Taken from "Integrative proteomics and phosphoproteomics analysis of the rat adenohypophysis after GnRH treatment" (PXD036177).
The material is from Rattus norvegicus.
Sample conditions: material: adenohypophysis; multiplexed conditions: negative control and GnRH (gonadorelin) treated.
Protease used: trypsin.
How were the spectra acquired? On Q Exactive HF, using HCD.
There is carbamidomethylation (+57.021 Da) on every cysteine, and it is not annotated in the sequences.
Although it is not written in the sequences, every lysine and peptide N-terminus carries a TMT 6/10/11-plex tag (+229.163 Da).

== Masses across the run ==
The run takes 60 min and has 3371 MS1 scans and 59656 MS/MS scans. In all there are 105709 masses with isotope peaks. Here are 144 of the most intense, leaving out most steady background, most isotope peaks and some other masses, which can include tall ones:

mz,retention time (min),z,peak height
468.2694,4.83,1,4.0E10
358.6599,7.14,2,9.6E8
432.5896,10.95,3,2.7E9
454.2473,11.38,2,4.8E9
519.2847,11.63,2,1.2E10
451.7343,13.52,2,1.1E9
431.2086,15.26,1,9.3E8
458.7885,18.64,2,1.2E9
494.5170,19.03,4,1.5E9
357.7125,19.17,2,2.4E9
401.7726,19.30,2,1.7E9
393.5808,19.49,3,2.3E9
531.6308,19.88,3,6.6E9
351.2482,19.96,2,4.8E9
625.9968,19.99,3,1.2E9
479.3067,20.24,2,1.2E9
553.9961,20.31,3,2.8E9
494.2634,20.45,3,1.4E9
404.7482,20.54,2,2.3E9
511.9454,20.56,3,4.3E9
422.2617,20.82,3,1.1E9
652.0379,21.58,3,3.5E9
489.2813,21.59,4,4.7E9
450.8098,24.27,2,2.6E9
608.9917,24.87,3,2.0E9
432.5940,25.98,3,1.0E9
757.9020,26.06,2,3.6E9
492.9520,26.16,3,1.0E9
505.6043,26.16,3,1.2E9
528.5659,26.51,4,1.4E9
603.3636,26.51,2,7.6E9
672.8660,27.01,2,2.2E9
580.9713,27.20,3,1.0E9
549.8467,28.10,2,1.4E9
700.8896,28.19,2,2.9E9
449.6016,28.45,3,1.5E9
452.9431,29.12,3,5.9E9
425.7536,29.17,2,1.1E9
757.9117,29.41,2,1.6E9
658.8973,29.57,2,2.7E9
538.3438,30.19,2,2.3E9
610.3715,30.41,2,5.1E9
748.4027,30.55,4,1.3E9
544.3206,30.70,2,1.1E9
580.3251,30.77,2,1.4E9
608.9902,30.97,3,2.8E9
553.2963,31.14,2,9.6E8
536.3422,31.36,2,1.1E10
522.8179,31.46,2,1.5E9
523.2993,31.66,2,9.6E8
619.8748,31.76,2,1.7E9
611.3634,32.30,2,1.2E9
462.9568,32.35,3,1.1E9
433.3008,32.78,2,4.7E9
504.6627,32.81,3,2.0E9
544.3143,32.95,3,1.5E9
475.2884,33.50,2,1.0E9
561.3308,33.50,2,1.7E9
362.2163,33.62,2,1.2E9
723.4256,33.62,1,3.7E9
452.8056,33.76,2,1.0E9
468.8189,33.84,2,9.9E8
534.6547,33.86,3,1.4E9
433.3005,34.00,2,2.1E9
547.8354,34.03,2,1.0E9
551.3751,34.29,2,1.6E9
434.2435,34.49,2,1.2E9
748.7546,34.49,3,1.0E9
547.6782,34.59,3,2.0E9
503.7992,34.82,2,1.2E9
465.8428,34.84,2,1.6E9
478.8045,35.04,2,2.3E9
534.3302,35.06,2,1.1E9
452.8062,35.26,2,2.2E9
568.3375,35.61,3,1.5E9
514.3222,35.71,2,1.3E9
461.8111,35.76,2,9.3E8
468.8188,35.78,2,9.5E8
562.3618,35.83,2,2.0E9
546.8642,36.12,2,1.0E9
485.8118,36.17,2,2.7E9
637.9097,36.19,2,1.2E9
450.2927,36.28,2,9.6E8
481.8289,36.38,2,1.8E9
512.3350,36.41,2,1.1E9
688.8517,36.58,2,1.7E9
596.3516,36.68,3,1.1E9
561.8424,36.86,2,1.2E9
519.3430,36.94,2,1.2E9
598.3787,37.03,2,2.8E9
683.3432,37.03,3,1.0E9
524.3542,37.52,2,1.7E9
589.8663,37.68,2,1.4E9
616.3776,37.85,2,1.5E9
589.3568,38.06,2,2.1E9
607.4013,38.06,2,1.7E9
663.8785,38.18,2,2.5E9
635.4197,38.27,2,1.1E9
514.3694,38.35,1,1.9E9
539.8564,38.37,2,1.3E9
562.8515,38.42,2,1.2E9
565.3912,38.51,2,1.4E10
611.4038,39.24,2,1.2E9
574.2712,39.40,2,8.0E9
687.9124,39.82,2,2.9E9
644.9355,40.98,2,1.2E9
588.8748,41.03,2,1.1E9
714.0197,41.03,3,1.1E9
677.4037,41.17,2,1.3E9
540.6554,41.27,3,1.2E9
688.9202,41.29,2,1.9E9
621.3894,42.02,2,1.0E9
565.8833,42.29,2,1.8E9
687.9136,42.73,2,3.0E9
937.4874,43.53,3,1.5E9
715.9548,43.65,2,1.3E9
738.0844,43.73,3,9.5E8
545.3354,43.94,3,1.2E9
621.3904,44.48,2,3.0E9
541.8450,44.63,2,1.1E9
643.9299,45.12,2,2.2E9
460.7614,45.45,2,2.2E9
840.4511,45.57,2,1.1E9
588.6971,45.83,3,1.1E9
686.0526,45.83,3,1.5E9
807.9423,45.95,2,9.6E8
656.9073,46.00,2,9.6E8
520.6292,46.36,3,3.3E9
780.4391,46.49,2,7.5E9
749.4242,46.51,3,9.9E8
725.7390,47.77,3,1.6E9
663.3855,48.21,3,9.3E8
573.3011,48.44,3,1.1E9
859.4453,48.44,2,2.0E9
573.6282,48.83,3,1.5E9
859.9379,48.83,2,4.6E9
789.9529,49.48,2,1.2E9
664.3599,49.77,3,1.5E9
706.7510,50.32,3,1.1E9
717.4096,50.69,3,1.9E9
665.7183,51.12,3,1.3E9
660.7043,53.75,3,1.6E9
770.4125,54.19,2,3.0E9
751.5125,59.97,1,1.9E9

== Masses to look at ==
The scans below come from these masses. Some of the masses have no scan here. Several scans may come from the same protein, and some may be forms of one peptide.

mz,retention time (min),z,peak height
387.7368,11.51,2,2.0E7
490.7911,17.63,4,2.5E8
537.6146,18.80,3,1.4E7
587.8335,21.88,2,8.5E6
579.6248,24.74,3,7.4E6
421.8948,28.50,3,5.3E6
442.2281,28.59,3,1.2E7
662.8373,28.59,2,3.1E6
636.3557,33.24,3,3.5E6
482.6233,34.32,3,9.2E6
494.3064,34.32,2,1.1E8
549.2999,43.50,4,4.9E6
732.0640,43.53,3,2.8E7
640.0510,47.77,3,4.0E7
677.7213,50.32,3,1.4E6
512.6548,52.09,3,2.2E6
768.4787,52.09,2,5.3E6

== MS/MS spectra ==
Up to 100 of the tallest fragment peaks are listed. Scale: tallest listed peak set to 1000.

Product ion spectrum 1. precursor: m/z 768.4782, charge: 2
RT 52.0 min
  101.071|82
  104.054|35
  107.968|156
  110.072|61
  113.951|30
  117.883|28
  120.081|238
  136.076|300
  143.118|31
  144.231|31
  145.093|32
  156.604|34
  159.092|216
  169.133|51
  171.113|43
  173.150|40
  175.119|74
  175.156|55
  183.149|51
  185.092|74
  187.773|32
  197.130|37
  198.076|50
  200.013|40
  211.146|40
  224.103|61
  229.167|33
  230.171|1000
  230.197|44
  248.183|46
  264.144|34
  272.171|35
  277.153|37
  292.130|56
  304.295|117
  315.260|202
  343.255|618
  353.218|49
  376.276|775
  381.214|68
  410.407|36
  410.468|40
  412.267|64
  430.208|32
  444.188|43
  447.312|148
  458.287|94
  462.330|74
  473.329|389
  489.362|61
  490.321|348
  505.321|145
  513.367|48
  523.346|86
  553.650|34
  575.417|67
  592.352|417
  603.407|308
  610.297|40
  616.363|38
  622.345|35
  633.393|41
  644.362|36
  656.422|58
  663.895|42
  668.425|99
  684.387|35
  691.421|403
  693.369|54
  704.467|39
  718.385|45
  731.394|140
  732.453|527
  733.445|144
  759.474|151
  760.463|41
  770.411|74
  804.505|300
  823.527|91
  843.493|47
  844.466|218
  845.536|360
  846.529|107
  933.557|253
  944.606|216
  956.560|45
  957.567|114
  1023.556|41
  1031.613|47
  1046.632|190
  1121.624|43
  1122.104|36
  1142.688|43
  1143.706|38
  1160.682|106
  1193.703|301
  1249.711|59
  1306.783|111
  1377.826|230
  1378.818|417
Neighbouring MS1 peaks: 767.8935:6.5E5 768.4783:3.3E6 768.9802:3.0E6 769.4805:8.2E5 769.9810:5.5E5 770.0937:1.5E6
Proposed peptide: LFLEIVSEK
Probability: 99%
Also possible: -
Interpreted peaks: 376.28 y1, 505.32 y2, 592.35 y3, 691.42 y4, 804.51 y5, 933.56 y6, 1046.63 y7, 1193.70 y8, 343.26 b1, 490.32 b2, 603.41 b3, 732.45 b4, 845.54 b5, 944.61 b6, 1160.68 b8, 315.26 a1, 462.33 a2, 575.42 a3, 759.47 precursor-H2O++, 120.08 Imm-F, 230.17 cleaved tag

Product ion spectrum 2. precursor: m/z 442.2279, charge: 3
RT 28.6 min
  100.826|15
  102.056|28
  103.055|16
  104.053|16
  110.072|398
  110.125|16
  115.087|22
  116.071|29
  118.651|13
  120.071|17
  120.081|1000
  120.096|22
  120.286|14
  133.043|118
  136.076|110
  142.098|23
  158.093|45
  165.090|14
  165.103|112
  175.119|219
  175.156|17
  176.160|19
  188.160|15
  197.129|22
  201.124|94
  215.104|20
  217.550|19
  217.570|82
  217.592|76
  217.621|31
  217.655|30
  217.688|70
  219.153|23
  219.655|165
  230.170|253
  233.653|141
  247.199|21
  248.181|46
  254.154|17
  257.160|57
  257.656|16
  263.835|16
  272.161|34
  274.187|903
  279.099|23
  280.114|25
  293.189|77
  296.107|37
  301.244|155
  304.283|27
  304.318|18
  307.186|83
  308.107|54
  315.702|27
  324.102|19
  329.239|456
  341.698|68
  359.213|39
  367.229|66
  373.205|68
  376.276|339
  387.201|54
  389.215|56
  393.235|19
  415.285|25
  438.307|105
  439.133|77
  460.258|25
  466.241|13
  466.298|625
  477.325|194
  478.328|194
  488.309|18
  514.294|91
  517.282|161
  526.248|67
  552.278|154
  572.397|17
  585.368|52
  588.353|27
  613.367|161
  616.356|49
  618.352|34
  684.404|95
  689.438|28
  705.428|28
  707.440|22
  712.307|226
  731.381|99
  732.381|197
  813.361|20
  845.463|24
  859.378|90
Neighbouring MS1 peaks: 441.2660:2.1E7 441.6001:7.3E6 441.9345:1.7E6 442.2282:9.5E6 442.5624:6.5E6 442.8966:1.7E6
Proposed peptide: VHFCYDVR
Probability: 99%
Also possible: -
Interpreted peaks: 175.12 y1, 274.19 y2, 389.22 y3, 552.28 y4, 712.31 y5, 859.38 y6, 329.24 b1, 466.30 b2, 233.65 b2++, 613.37 b3, 307.19 b3++, 387.20 b4++, 526.25 b6++, 158.09 y1-NH3, 257.16 y2-NH3, 301.24 a1, 438.31 a2, 585.37 a3, 215.10 internal DV, 279.10 internal YD, 280.11 internal FC-CO, 296.11 internal CY-CO, 308.11 internal FC, 324.10 internal CY, 110.07 Imm-H, 120.08 Imm-F, 133.04 Imm-C(cam), 136.08 Imm-Y, 230.17 cleaved tag

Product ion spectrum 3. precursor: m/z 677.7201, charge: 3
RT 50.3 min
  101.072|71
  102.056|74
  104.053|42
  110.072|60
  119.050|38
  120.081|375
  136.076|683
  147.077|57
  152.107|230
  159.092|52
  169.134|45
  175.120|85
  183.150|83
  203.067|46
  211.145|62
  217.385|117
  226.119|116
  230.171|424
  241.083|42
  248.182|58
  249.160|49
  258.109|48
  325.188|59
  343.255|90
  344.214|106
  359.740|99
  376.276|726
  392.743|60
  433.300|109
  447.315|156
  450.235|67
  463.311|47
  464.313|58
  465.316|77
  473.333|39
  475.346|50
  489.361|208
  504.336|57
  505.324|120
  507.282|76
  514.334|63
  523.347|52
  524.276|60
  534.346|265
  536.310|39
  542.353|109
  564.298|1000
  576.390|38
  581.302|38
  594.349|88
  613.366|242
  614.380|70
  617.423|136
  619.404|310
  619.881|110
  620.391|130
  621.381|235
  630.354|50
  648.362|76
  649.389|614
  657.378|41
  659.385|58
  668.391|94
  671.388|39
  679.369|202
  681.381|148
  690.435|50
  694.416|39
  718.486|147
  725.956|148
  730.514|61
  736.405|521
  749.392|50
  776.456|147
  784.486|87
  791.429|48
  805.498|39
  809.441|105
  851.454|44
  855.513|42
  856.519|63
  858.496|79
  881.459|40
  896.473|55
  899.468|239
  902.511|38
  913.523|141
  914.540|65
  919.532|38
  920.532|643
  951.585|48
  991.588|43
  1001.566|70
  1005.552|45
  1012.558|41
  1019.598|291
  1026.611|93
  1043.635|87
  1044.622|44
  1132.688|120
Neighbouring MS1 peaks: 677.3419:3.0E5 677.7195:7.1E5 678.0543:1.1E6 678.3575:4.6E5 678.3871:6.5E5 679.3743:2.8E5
Proposed peptide: LYLVSDVLYN(deam)SSAK
Probability: 99%
Also possible: -
Interpreted peaks: 376.28 y1, 447.32 y2, 534.35 y3, 621.38 y4, 736.41 y5, 899.47 y6, 450.24 y6++, 1012.56 y7, 343.26 b1, 619.40 b3, 805.50 b5, 920.53 b6, 1019.60 b7, 1132.69 b8, 881.46 y6-H2O, 902.51 b6-H2O, 136.08 Imm-Y, 230.17 cleaved tag

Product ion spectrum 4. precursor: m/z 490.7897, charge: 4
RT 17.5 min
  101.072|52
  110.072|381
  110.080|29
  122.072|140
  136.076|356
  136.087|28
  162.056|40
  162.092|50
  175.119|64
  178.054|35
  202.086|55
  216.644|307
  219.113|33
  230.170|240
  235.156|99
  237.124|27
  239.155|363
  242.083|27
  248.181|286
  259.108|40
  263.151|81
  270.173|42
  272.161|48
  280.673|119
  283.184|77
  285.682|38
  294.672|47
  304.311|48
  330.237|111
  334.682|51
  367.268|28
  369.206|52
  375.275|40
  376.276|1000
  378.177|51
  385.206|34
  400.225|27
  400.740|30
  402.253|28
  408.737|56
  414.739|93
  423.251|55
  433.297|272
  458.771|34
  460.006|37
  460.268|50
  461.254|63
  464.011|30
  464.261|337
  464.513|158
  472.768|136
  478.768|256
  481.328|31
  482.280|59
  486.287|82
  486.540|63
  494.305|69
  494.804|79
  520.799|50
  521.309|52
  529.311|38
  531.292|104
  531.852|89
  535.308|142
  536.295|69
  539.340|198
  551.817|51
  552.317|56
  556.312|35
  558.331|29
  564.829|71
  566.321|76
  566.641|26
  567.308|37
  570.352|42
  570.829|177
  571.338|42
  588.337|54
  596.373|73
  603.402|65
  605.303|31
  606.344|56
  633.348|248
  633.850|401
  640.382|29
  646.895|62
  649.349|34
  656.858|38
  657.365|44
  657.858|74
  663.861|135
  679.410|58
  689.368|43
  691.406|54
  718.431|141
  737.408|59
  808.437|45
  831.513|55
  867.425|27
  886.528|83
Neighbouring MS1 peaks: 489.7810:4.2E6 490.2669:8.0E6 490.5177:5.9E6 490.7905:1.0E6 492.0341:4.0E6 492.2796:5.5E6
Proposed peptide: TAEHTETLDKK
Probability: 99%
Also possible: -
Interpreted peaks: 376.28 y1, 367.27 y2++, 481.33 y4++, 531.85 y5++, 596.37 y6++, 646.90 y7++, 402.25 b2, 531.29 b3, 334.68 b4++, 385.21 b5++, 605.30 b9-H2O++, 486.29 precursor-H2O++++, 486.54 precursor-NH3++++, 110.07 Imm-H, 230.17 cleaved tag

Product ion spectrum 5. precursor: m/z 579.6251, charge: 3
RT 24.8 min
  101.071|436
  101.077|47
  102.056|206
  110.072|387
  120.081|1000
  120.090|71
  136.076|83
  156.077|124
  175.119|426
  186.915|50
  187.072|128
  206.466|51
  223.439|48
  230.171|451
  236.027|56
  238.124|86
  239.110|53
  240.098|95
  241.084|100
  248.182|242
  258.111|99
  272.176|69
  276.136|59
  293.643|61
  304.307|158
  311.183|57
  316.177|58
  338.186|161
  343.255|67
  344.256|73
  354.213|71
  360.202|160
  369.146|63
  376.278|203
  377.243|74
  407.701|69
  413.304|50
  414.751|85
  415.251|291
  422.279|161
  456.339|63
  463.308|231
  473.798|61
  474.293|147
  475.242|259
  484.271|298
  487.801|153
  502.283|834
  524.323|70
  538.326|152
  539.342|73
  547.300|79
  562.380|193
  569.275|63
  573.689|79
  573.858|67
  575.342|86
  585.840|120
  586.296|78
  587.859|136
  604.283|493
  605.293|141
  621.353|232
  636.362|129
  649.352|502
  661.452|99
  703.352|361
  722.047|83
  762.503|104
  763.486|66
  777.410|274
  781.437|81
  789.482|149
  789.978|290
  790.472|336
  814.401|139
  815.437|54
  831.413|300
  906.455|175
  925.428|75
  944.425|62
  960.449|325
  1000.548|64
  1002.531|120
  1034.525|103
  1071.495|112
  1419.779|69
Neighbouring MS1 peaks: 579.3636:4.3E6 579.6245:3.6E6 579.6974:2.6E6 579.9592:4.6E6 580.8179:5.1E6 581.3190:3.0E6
Proposed peptide: GQSFQEQVEHYR
Probability: 99%
Also possible: -
Interpreted peaks: 175.12 y1, 338.19 y2, 475.24 y3, 238.12 y3++, 604.28 y4, 703.35 y5, 831.41 y6, 960.45 y7, 415.25 b2, 502.28 b3, 649.35 b4, 777.41 b5, 906.46 b6, 293.64 y4-H2O++, 407.70 y6-NH3++, 1071.50 y8-NH3, 484.27 b3-H2O, 474.29 a3, 621.35 a4, 240.10 internal QE-H2O, 258.11 internal QE, 276.14 internal FQ, 101.07 Imm-Q, 102.06 Imm-E, 110.07 Imm-H, 120.08 Imm-F, 136.08 Imm-Y, 230.17 cleaved tag

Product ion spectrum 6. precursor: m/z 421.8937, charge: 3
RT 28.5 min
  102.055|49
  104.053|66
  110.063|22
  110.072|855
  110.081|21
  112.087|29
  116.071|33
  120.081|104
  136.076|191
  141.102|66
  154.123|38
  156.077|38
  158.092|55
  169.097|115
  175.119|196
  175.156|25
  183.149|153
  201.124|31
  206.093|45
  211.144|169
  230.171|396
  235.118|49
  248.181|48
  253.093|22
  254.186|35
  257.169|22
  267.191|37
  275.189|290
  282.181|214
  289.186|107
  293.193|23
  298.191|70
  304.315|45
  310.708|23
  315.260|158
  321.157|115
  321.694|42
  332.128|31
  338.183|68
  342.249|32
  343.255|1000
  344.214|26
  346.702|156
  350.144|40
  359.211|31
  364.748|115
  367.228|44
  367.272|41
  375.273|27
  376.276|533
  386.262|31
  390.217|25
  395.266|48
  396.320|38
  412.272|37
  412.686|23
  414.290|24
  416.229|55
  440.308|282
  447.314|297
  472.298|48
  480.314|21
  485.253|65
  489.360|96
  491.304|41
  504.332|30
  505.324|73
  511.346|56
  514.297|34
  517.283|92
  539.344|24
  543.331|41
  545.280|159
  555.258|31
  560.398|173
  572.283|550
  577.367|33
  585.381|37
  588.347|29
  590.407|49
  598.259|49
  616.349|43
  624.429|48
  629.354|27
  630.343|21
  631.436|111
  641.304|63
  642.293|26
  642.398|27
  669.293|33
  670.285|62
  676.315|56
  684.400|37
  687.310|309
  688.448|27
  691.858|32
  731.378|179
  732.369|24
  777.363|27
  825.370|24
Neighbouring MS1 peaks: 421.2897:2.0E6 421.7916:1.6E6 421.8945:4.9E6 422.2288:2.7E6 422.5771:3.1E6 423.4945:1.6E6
Proposed peptide: IPHN(deam)SFYR
Probability: 99%
Also possible: -
Interpreted peaks: 175.12 y1, 338.18 y2, 485.25 y3, 572.28 y4, 687.31 y5, 412.69 y6++, 343.26 b1, 440.31 b2, 577.37 b3, 289.19 b3++, 346.70 b4++, 390.22 b5++, 545.28 b7++, 158.09 y1-NH3, 321.16 y2-NH3, 555.26 y4-NH3, 670.29 y5-NH3, 315.26 a1, 235.12 internal PH, 253.09 internal HN(deam), 350.14 internal PHN(deam), 110.07 Imm-H, 112.09 Imm-R-NH3, 120.08 Imm-F, 136.08 Imm-Y, 230.17 cleaved tag

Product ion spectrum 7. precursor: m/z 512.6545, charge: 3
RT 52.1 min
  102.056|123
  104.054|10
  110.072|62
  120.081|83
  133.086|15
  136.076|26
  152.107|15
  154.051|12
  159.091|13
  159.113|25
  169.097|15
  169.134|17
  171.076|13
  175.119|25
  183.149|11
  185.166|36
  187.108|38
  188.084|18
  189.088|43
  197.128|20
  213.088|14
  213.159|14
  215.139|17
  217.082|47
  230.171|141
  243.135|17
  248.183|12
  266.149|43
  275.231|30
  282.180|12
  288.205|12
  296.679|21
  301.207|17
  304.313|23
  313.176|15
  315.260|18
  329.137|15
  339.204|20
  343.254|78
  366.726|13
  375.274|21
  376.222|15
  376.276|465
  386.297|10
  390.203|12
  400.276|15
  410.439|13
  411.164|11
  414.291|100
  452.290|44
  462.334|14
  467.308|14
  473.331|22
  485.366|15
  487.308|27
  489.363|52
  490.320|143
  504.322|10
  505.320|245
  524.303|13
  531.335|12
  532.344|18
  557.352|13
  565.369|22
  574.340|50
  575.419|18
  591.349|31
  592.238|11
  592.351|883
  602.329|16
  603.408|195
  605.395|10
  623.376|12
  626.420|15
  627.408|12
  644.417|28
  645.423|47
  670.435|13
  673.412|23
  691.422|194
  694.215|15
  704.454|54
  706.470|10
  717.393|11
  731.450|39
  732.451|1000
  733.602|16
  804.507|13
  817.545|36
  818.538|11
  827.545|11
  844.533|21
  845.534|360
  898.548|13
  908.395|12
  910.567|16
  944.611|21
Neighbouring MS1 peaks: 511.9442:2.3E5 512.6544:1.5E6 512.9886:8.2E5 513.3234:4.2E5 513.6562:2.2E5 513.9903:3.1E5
The same neutral mass as scan 1, at another charge and at about the same time. Shared peaks include scan 1's b4, b5, b6, y1, y2, y3, y4 and y5.
Proposed peptide: LFLEIVSEK
Probability: 99%
Also possible: -
Interpreted peaks: 376.28 y1, 505.32 y2, 592.35 y3, 296.68 y3++, 691.42 y4, 804.51 y5, 343.25 b1, 490.32 b2, 603.41 b3, 732.45 b4, 845.53 b5, 944.61 b6, 487.31 y2-H2O, 574.34 y3-H2O, 673.41 y4-H2O, 315.26 a1, 575.42 a3, 704.45 a4, 817.55 a5, 159.11 internal VS-CO, 169.10 internal VS-H2O, 185.17 internal IV-CO, 187.11 internal VS, 189.09 internal SE-CO, 213.16 internal IV, 215.14 internal LE-CO, 217.08 internal SE, 243.14 internal LE, 390.20 internal FLE, 102.06 Imm-E, 120.08 Imm-F, 230.17 cleaved tag

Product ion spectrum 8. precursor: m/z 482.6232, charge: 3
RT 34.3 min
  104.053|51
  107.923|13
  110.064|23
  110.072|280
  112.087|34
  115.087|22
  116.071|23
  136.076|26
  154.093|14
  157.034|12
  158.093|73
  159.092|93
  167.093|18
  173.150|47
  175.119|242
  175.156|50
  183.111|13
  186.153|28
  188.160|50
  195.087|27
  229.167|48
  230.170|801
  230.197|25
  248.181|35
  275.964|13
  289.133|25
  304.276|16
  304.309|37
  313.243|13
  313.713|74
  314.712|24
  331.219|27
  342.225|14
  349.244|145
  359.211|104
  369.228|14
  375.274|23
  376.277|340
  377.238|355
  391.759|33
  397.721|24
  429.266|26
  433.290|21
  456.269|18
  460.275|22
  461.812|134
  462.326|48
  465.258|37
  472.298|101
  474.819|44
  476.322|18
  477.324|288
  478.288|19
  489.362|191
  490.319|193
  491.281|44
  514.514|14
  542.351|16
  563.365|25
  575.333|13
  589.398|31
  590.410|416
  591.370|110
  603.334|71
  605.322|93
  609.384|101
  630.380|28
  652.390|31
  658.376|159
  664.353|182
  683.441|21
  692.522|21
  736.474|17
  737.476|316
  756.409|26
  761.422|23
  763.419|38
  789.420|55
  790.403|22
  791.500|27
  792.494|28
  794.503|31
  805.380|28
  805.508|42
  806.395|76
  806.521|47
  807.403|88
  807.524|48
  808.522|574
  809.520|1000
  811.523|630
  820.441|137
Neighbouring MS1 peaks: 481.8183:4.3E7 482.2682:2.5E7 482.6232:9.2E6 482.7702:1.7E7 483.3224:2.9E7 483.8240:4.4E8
Proposed peptide: FTADVGHLK
Probability: 99%
Also possible: -
Interpreted peaks: 376.28 y1, 489.36 y2, 313.71 y3++, 683.44 y4, 342.23 y4++, 391.76 y5++, 377.24 b1, 478.29 b2, 664.35 b4, 763.42 b5, 820.44 b6, 460.28 b2-H2O, 349.24 a1, 110.07 Imm-H, 230.17 cleaved tag

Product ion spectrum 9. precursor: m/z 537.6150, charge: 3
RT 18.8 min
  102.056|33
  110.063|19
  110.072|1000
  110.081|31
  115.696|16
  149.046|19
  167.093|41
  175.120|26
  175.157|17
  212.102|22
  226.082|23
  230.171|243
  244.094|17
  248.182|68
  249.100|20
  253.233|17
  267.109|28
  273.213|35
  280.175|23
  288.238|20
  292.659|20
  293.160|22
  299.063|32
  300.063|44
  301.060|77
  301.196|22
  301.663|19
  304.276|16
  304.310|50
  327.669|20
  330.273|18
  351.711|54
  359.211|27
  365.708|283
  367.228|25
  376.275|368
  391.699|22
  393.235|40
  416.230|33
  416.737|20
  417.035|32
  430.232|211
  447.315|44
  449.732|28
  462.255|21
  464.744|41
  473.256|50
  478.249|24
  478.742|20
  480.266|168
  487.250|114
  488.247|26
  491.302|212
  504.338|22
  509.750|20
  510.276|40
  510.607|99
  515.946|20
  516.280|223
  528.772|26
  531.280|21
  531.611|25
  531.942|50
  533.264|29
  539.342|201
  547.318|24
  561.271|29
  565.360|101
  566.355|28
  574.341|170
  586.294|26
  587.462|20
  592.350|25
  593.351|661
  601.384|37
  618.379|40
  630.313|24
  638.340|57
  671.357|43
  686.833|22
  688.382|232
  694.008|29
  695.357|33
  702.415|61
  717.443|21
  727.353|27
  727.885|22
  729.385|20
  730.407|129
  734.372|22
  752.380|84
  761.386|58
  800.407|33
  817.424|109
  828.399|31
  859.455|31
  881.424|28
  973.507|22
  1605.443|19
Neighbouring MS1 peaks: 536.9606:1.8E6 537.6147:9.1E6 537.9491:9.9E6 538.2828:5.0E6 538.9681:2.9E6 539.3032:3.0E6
Proposed peptide: YSLHENM(ox)DK
Probability: 99%
Also possible: -
Interpreted peaks: 376.28 y1, 491.30 y2, 638.34 y3, 752.38 y4, 881.42 y5, 509.75 y6++, 393.24 b1, 480.27 b2, 593.35 b3, 730.41 b4, 365.71 b4++, 859.46 b5, 430.23 b5++, 973.51 b6, 487.25 b6++, 574.34 y3-CH4SO, 688.38 y4-CH4SO, 734.37 y4-H2O, 817.42 y5-CH4SO, 462.26 b2-H2O, 478.25 b6-H2O++, 478.74 b6-NH3++, 565.36 a3, 702.42 a4, 516.28 precursor-CH4SO+++, 531.61 precursor-H2O+++, 531.94 precursor-NH3+++, 226.08 internal EN-H2O, 244.09 internal EN, 249.10 internal HE-H2O, 267.11 internal HE, 102.06 Imm-E, 110.07 Imm-H, 230.17 cleaved tag

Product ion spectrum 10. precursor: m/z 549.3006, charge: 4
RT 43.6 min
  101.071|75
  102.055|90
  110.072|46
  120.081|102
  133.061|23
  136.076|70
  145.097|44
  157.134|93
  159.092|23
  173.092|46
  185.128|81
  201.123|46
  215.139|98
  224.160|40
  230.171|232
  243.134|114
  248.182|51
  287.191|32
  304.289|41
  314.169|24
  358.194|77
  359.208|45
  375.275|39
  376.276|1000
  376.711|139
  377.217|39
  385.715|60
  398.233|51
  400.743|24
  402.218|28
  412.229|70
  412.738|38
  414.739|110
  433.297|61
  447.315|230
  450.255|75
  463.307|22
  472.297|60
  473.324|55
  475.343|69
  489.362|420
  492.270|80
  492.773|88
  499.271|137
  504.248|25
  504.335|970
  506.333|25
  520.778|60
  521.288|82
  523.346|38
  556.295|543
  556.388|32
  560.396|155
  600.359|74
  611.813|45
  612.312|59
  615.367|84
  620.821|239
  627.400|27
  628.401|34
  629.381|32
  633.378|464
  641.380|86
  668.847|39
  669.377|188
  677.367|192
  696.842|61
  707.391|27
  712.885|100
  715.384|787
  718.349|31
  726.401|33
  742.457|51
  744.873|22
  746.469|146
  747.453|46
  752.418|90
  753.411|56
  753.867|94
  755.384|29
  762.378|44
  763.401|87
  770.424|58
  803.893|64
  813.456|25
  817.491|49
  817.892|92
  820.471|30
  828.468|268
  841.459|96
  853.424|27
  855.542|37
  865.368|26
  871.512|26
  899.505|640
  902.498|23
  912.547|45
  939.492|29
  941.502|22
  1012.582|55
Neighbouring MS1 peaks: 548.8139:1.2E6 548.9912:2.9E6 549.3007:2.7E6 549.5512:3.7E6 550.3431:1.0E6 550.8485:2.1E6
Proposed peptide: GPDGLTALEATDNQAIK plus a sodium ion in place of a proton (+21.982 Da), site not determined
Probability: 90%
Also possible: -
Interpreted peaks: 376.28 y1, 489.36 y2, 560.40 y3, 939.49 y6, 520.78 y7++, 620.82 y9++, 677.37 y10++, 712.89 y11++, 763.40 y12++, 287.19 b1, 499.27 b3, 556.30 b4, 669.38 b5, 770.42 b6, 841.46 b7, 611.81 y9-H2O++, 612.31 y9-NH3++, 668.85 y10-NH3++, 752.42 b6-H2O, 641.38 a5, 314.17 internal ALE, 101.07 Imm-Q, 102.06 Imm-E, 230.17 cleaved tag

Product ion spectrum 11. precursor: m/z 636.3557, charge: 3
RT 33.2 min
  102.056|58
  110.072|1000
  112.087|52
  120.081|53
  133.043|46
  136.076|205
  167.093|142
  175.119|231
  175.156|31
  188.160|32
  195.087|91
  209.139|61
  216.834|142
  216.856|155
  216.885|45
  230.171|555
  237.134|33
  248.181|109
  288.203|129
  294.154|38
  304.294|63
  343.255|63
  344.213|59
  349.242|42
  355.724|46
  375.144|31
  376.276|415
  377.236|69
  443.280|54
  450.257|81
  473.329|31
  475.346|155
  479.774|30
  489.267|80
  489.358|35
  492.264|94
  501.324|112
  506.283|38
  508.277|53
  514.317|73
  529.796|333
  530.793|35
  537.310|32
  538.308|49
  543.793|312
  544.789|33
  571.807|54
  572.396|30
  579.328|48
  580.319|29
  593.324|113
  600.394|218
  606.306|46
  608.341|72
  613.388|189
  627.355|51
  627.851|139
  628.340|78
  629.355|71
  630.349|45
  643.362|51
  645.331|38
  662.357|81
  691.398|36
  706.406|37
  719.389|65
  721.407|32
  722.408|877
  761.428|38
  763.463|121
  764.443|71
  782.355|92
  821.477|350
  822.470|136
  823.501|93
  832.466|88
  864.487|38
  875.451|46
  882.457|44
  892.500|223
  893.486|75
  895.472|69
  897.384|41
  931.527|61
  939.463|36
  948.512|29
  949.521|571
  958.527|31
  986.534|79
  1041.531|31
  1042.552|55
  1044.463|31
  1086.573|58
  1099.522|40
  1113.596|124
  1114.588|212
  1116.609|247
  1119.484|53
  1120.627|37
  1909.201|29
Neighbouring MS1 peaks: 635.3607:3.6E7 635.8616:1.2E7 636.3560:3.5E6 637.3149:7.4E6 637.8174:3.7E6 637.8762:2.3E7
Proposed peptide: LSAVYEGHVSCVK
Probability: 99%
Also possible: -
Interpreted peaks: 376.28 y1, 475.35 y2, 722.41 y4, 821.48 y5, 958.53 y6, 479.77 y6++, 508.28 y7++, 343.26 b1, 501.32 b3, 600.39 b4, 763.46 b5, 892.50 b6, 949.52 b7, 1086.57 b8, 543.79 b8++, 593.32 b9++, 645.33 y9-H2O++, 473.33 a3, 572.40 a4, 630.35 precursor-H2O+++, 167.09 internal GH-CO, 195.09 internal GH, 209.14 internal HV-CO, 237.13 internal HV, 294.15 internal GHV, 102.06 Imm-E, 110.07 Imm-H, 133.04 Imm-C(cam), 136.08 Imm-Y, 230.17 cleaved tag

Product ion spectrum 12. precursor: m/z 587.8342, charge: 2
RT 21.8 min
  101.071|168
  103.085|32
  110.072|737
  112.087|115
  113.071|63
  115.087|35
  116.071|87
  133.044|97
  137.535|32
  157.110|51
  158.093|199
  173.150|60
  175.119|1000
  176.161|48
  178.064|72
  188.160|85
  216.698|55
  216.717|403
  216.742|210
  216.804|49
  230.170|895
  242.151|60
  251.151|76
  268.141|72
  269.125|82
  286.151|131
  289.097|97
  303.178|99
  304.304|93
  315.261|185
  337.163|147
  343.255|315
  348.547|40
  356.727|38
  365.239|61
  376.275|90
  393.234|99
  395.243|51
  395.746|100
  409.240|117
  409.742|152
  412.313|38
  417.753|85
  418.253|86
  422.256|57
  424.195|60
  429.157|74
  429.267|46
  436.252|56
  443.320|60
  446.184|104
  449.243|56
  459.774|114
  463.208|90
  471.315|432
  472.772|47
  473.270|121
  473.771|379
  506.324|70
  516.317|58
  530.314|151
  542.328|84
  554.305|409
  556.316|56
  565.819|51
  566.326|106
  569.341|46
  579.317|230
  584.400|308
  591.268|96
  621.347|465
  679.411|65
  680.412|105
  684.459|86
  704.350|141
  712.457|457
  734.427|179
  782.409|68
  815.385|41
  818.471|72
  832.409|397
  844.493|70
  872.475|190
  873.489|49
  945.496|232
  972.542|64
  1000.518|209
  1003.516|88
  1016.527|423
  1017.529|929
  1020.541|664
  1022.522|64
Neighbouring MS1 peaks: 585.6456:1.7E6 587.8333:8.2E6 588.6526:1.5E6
Proposed peptide: LQLQCQR
Probability: 99%
Also possible: -
Interpreted peaks: 175.12 y1, 303.18 y2, 463.21 y3, 591.27 y4, 704.35 y5, 832.41 y6, 343.26 b1, 471.32 b2, 584.40 b3, 712.46 b4, 157.11 y1-H2O, 158.09 y1-NH3, 286.15 y2-NH3, 446.18 y3-NH3, 815.39 y6-NH3, 315.26 a1, 443.32 a2, 684.46 a4, 579.32 precursor-NH3++, 101.07 Imm-Q, 112.09 Imm-R-NH3, 133.04 Imm-C(cam), 230.17 cleaved tag

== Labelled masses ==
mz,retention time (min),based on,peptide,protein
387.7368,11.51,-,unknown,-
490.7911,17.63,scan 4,TAEHTETLDKK,Galnt5
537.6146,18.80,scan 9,YSLHENM(ox)DK,Abhd6
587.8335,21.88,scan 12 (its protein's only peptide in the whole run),LQLQCQR,Safb2 (rests on one peptide)
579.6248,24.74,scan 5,GQSFQEQVEHYR,U2surp
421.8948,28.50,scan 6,IPHN(deam)SFYR,Abhd6
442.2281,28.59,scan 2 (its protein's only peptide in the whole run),VHFCYDVR,Tmem63c (rests on one peptide)
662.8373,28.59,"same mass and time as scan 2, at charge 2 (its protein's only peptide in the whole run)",VHFCYDVR,Tmem63c (rests on one peptide)
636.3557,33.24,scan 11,LSAVYEGHVSCVK,Mtpn
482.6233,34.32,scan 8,FTADVGHLK,Galnt5
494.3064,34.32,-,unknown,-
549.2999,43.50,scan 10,GPDGLTALEATDNQAIK + a sodium ion in place of a proton (+21.982 Da) (site open),Mtpn
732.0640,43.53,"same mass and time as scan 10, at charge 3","GPDGLTALEATDNQAIK, carrying a sodium ion in place of a proton (+21.982 Da) at an undetermined site",Mtpn
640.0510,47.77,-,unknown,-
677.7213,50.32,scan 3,LYLVSDVLYN(deam)SSAK,U2surp
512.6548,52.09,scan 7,LFLEIVSEK,Abhd6
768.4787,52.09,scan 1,LFLEIVSEK,Abhd6

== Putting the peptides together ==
- Scans 1, 6, 7 and 9: 3 peptides of Monoacylglycerol lipase ABHD6 (Abhd6, Q5XI64). These scans cover residues 237-244, 246-254 and 257-265 of its 337 residues.
- Scans 3 and 5: 2 peptides of U2 snRNP-associated SURP motif-containing protein (U2surp, A0A8I5ZXP5). These scans cover residues 595-608 and 868-879 of its 1029 residues.
- Scans 4 and 8: 2 peptides of Polypeptide N-acetylgalactosaminyltransferase 5 (Galnt5, O88422). These scans cover residues 180-190 and 274-282 of its 930 residues.
- Scans 10 and 11: 2 peptides of Myotrophin (Mtpn, P62775). These scans cover residues 73-85 and 98-114 of its 118 residues.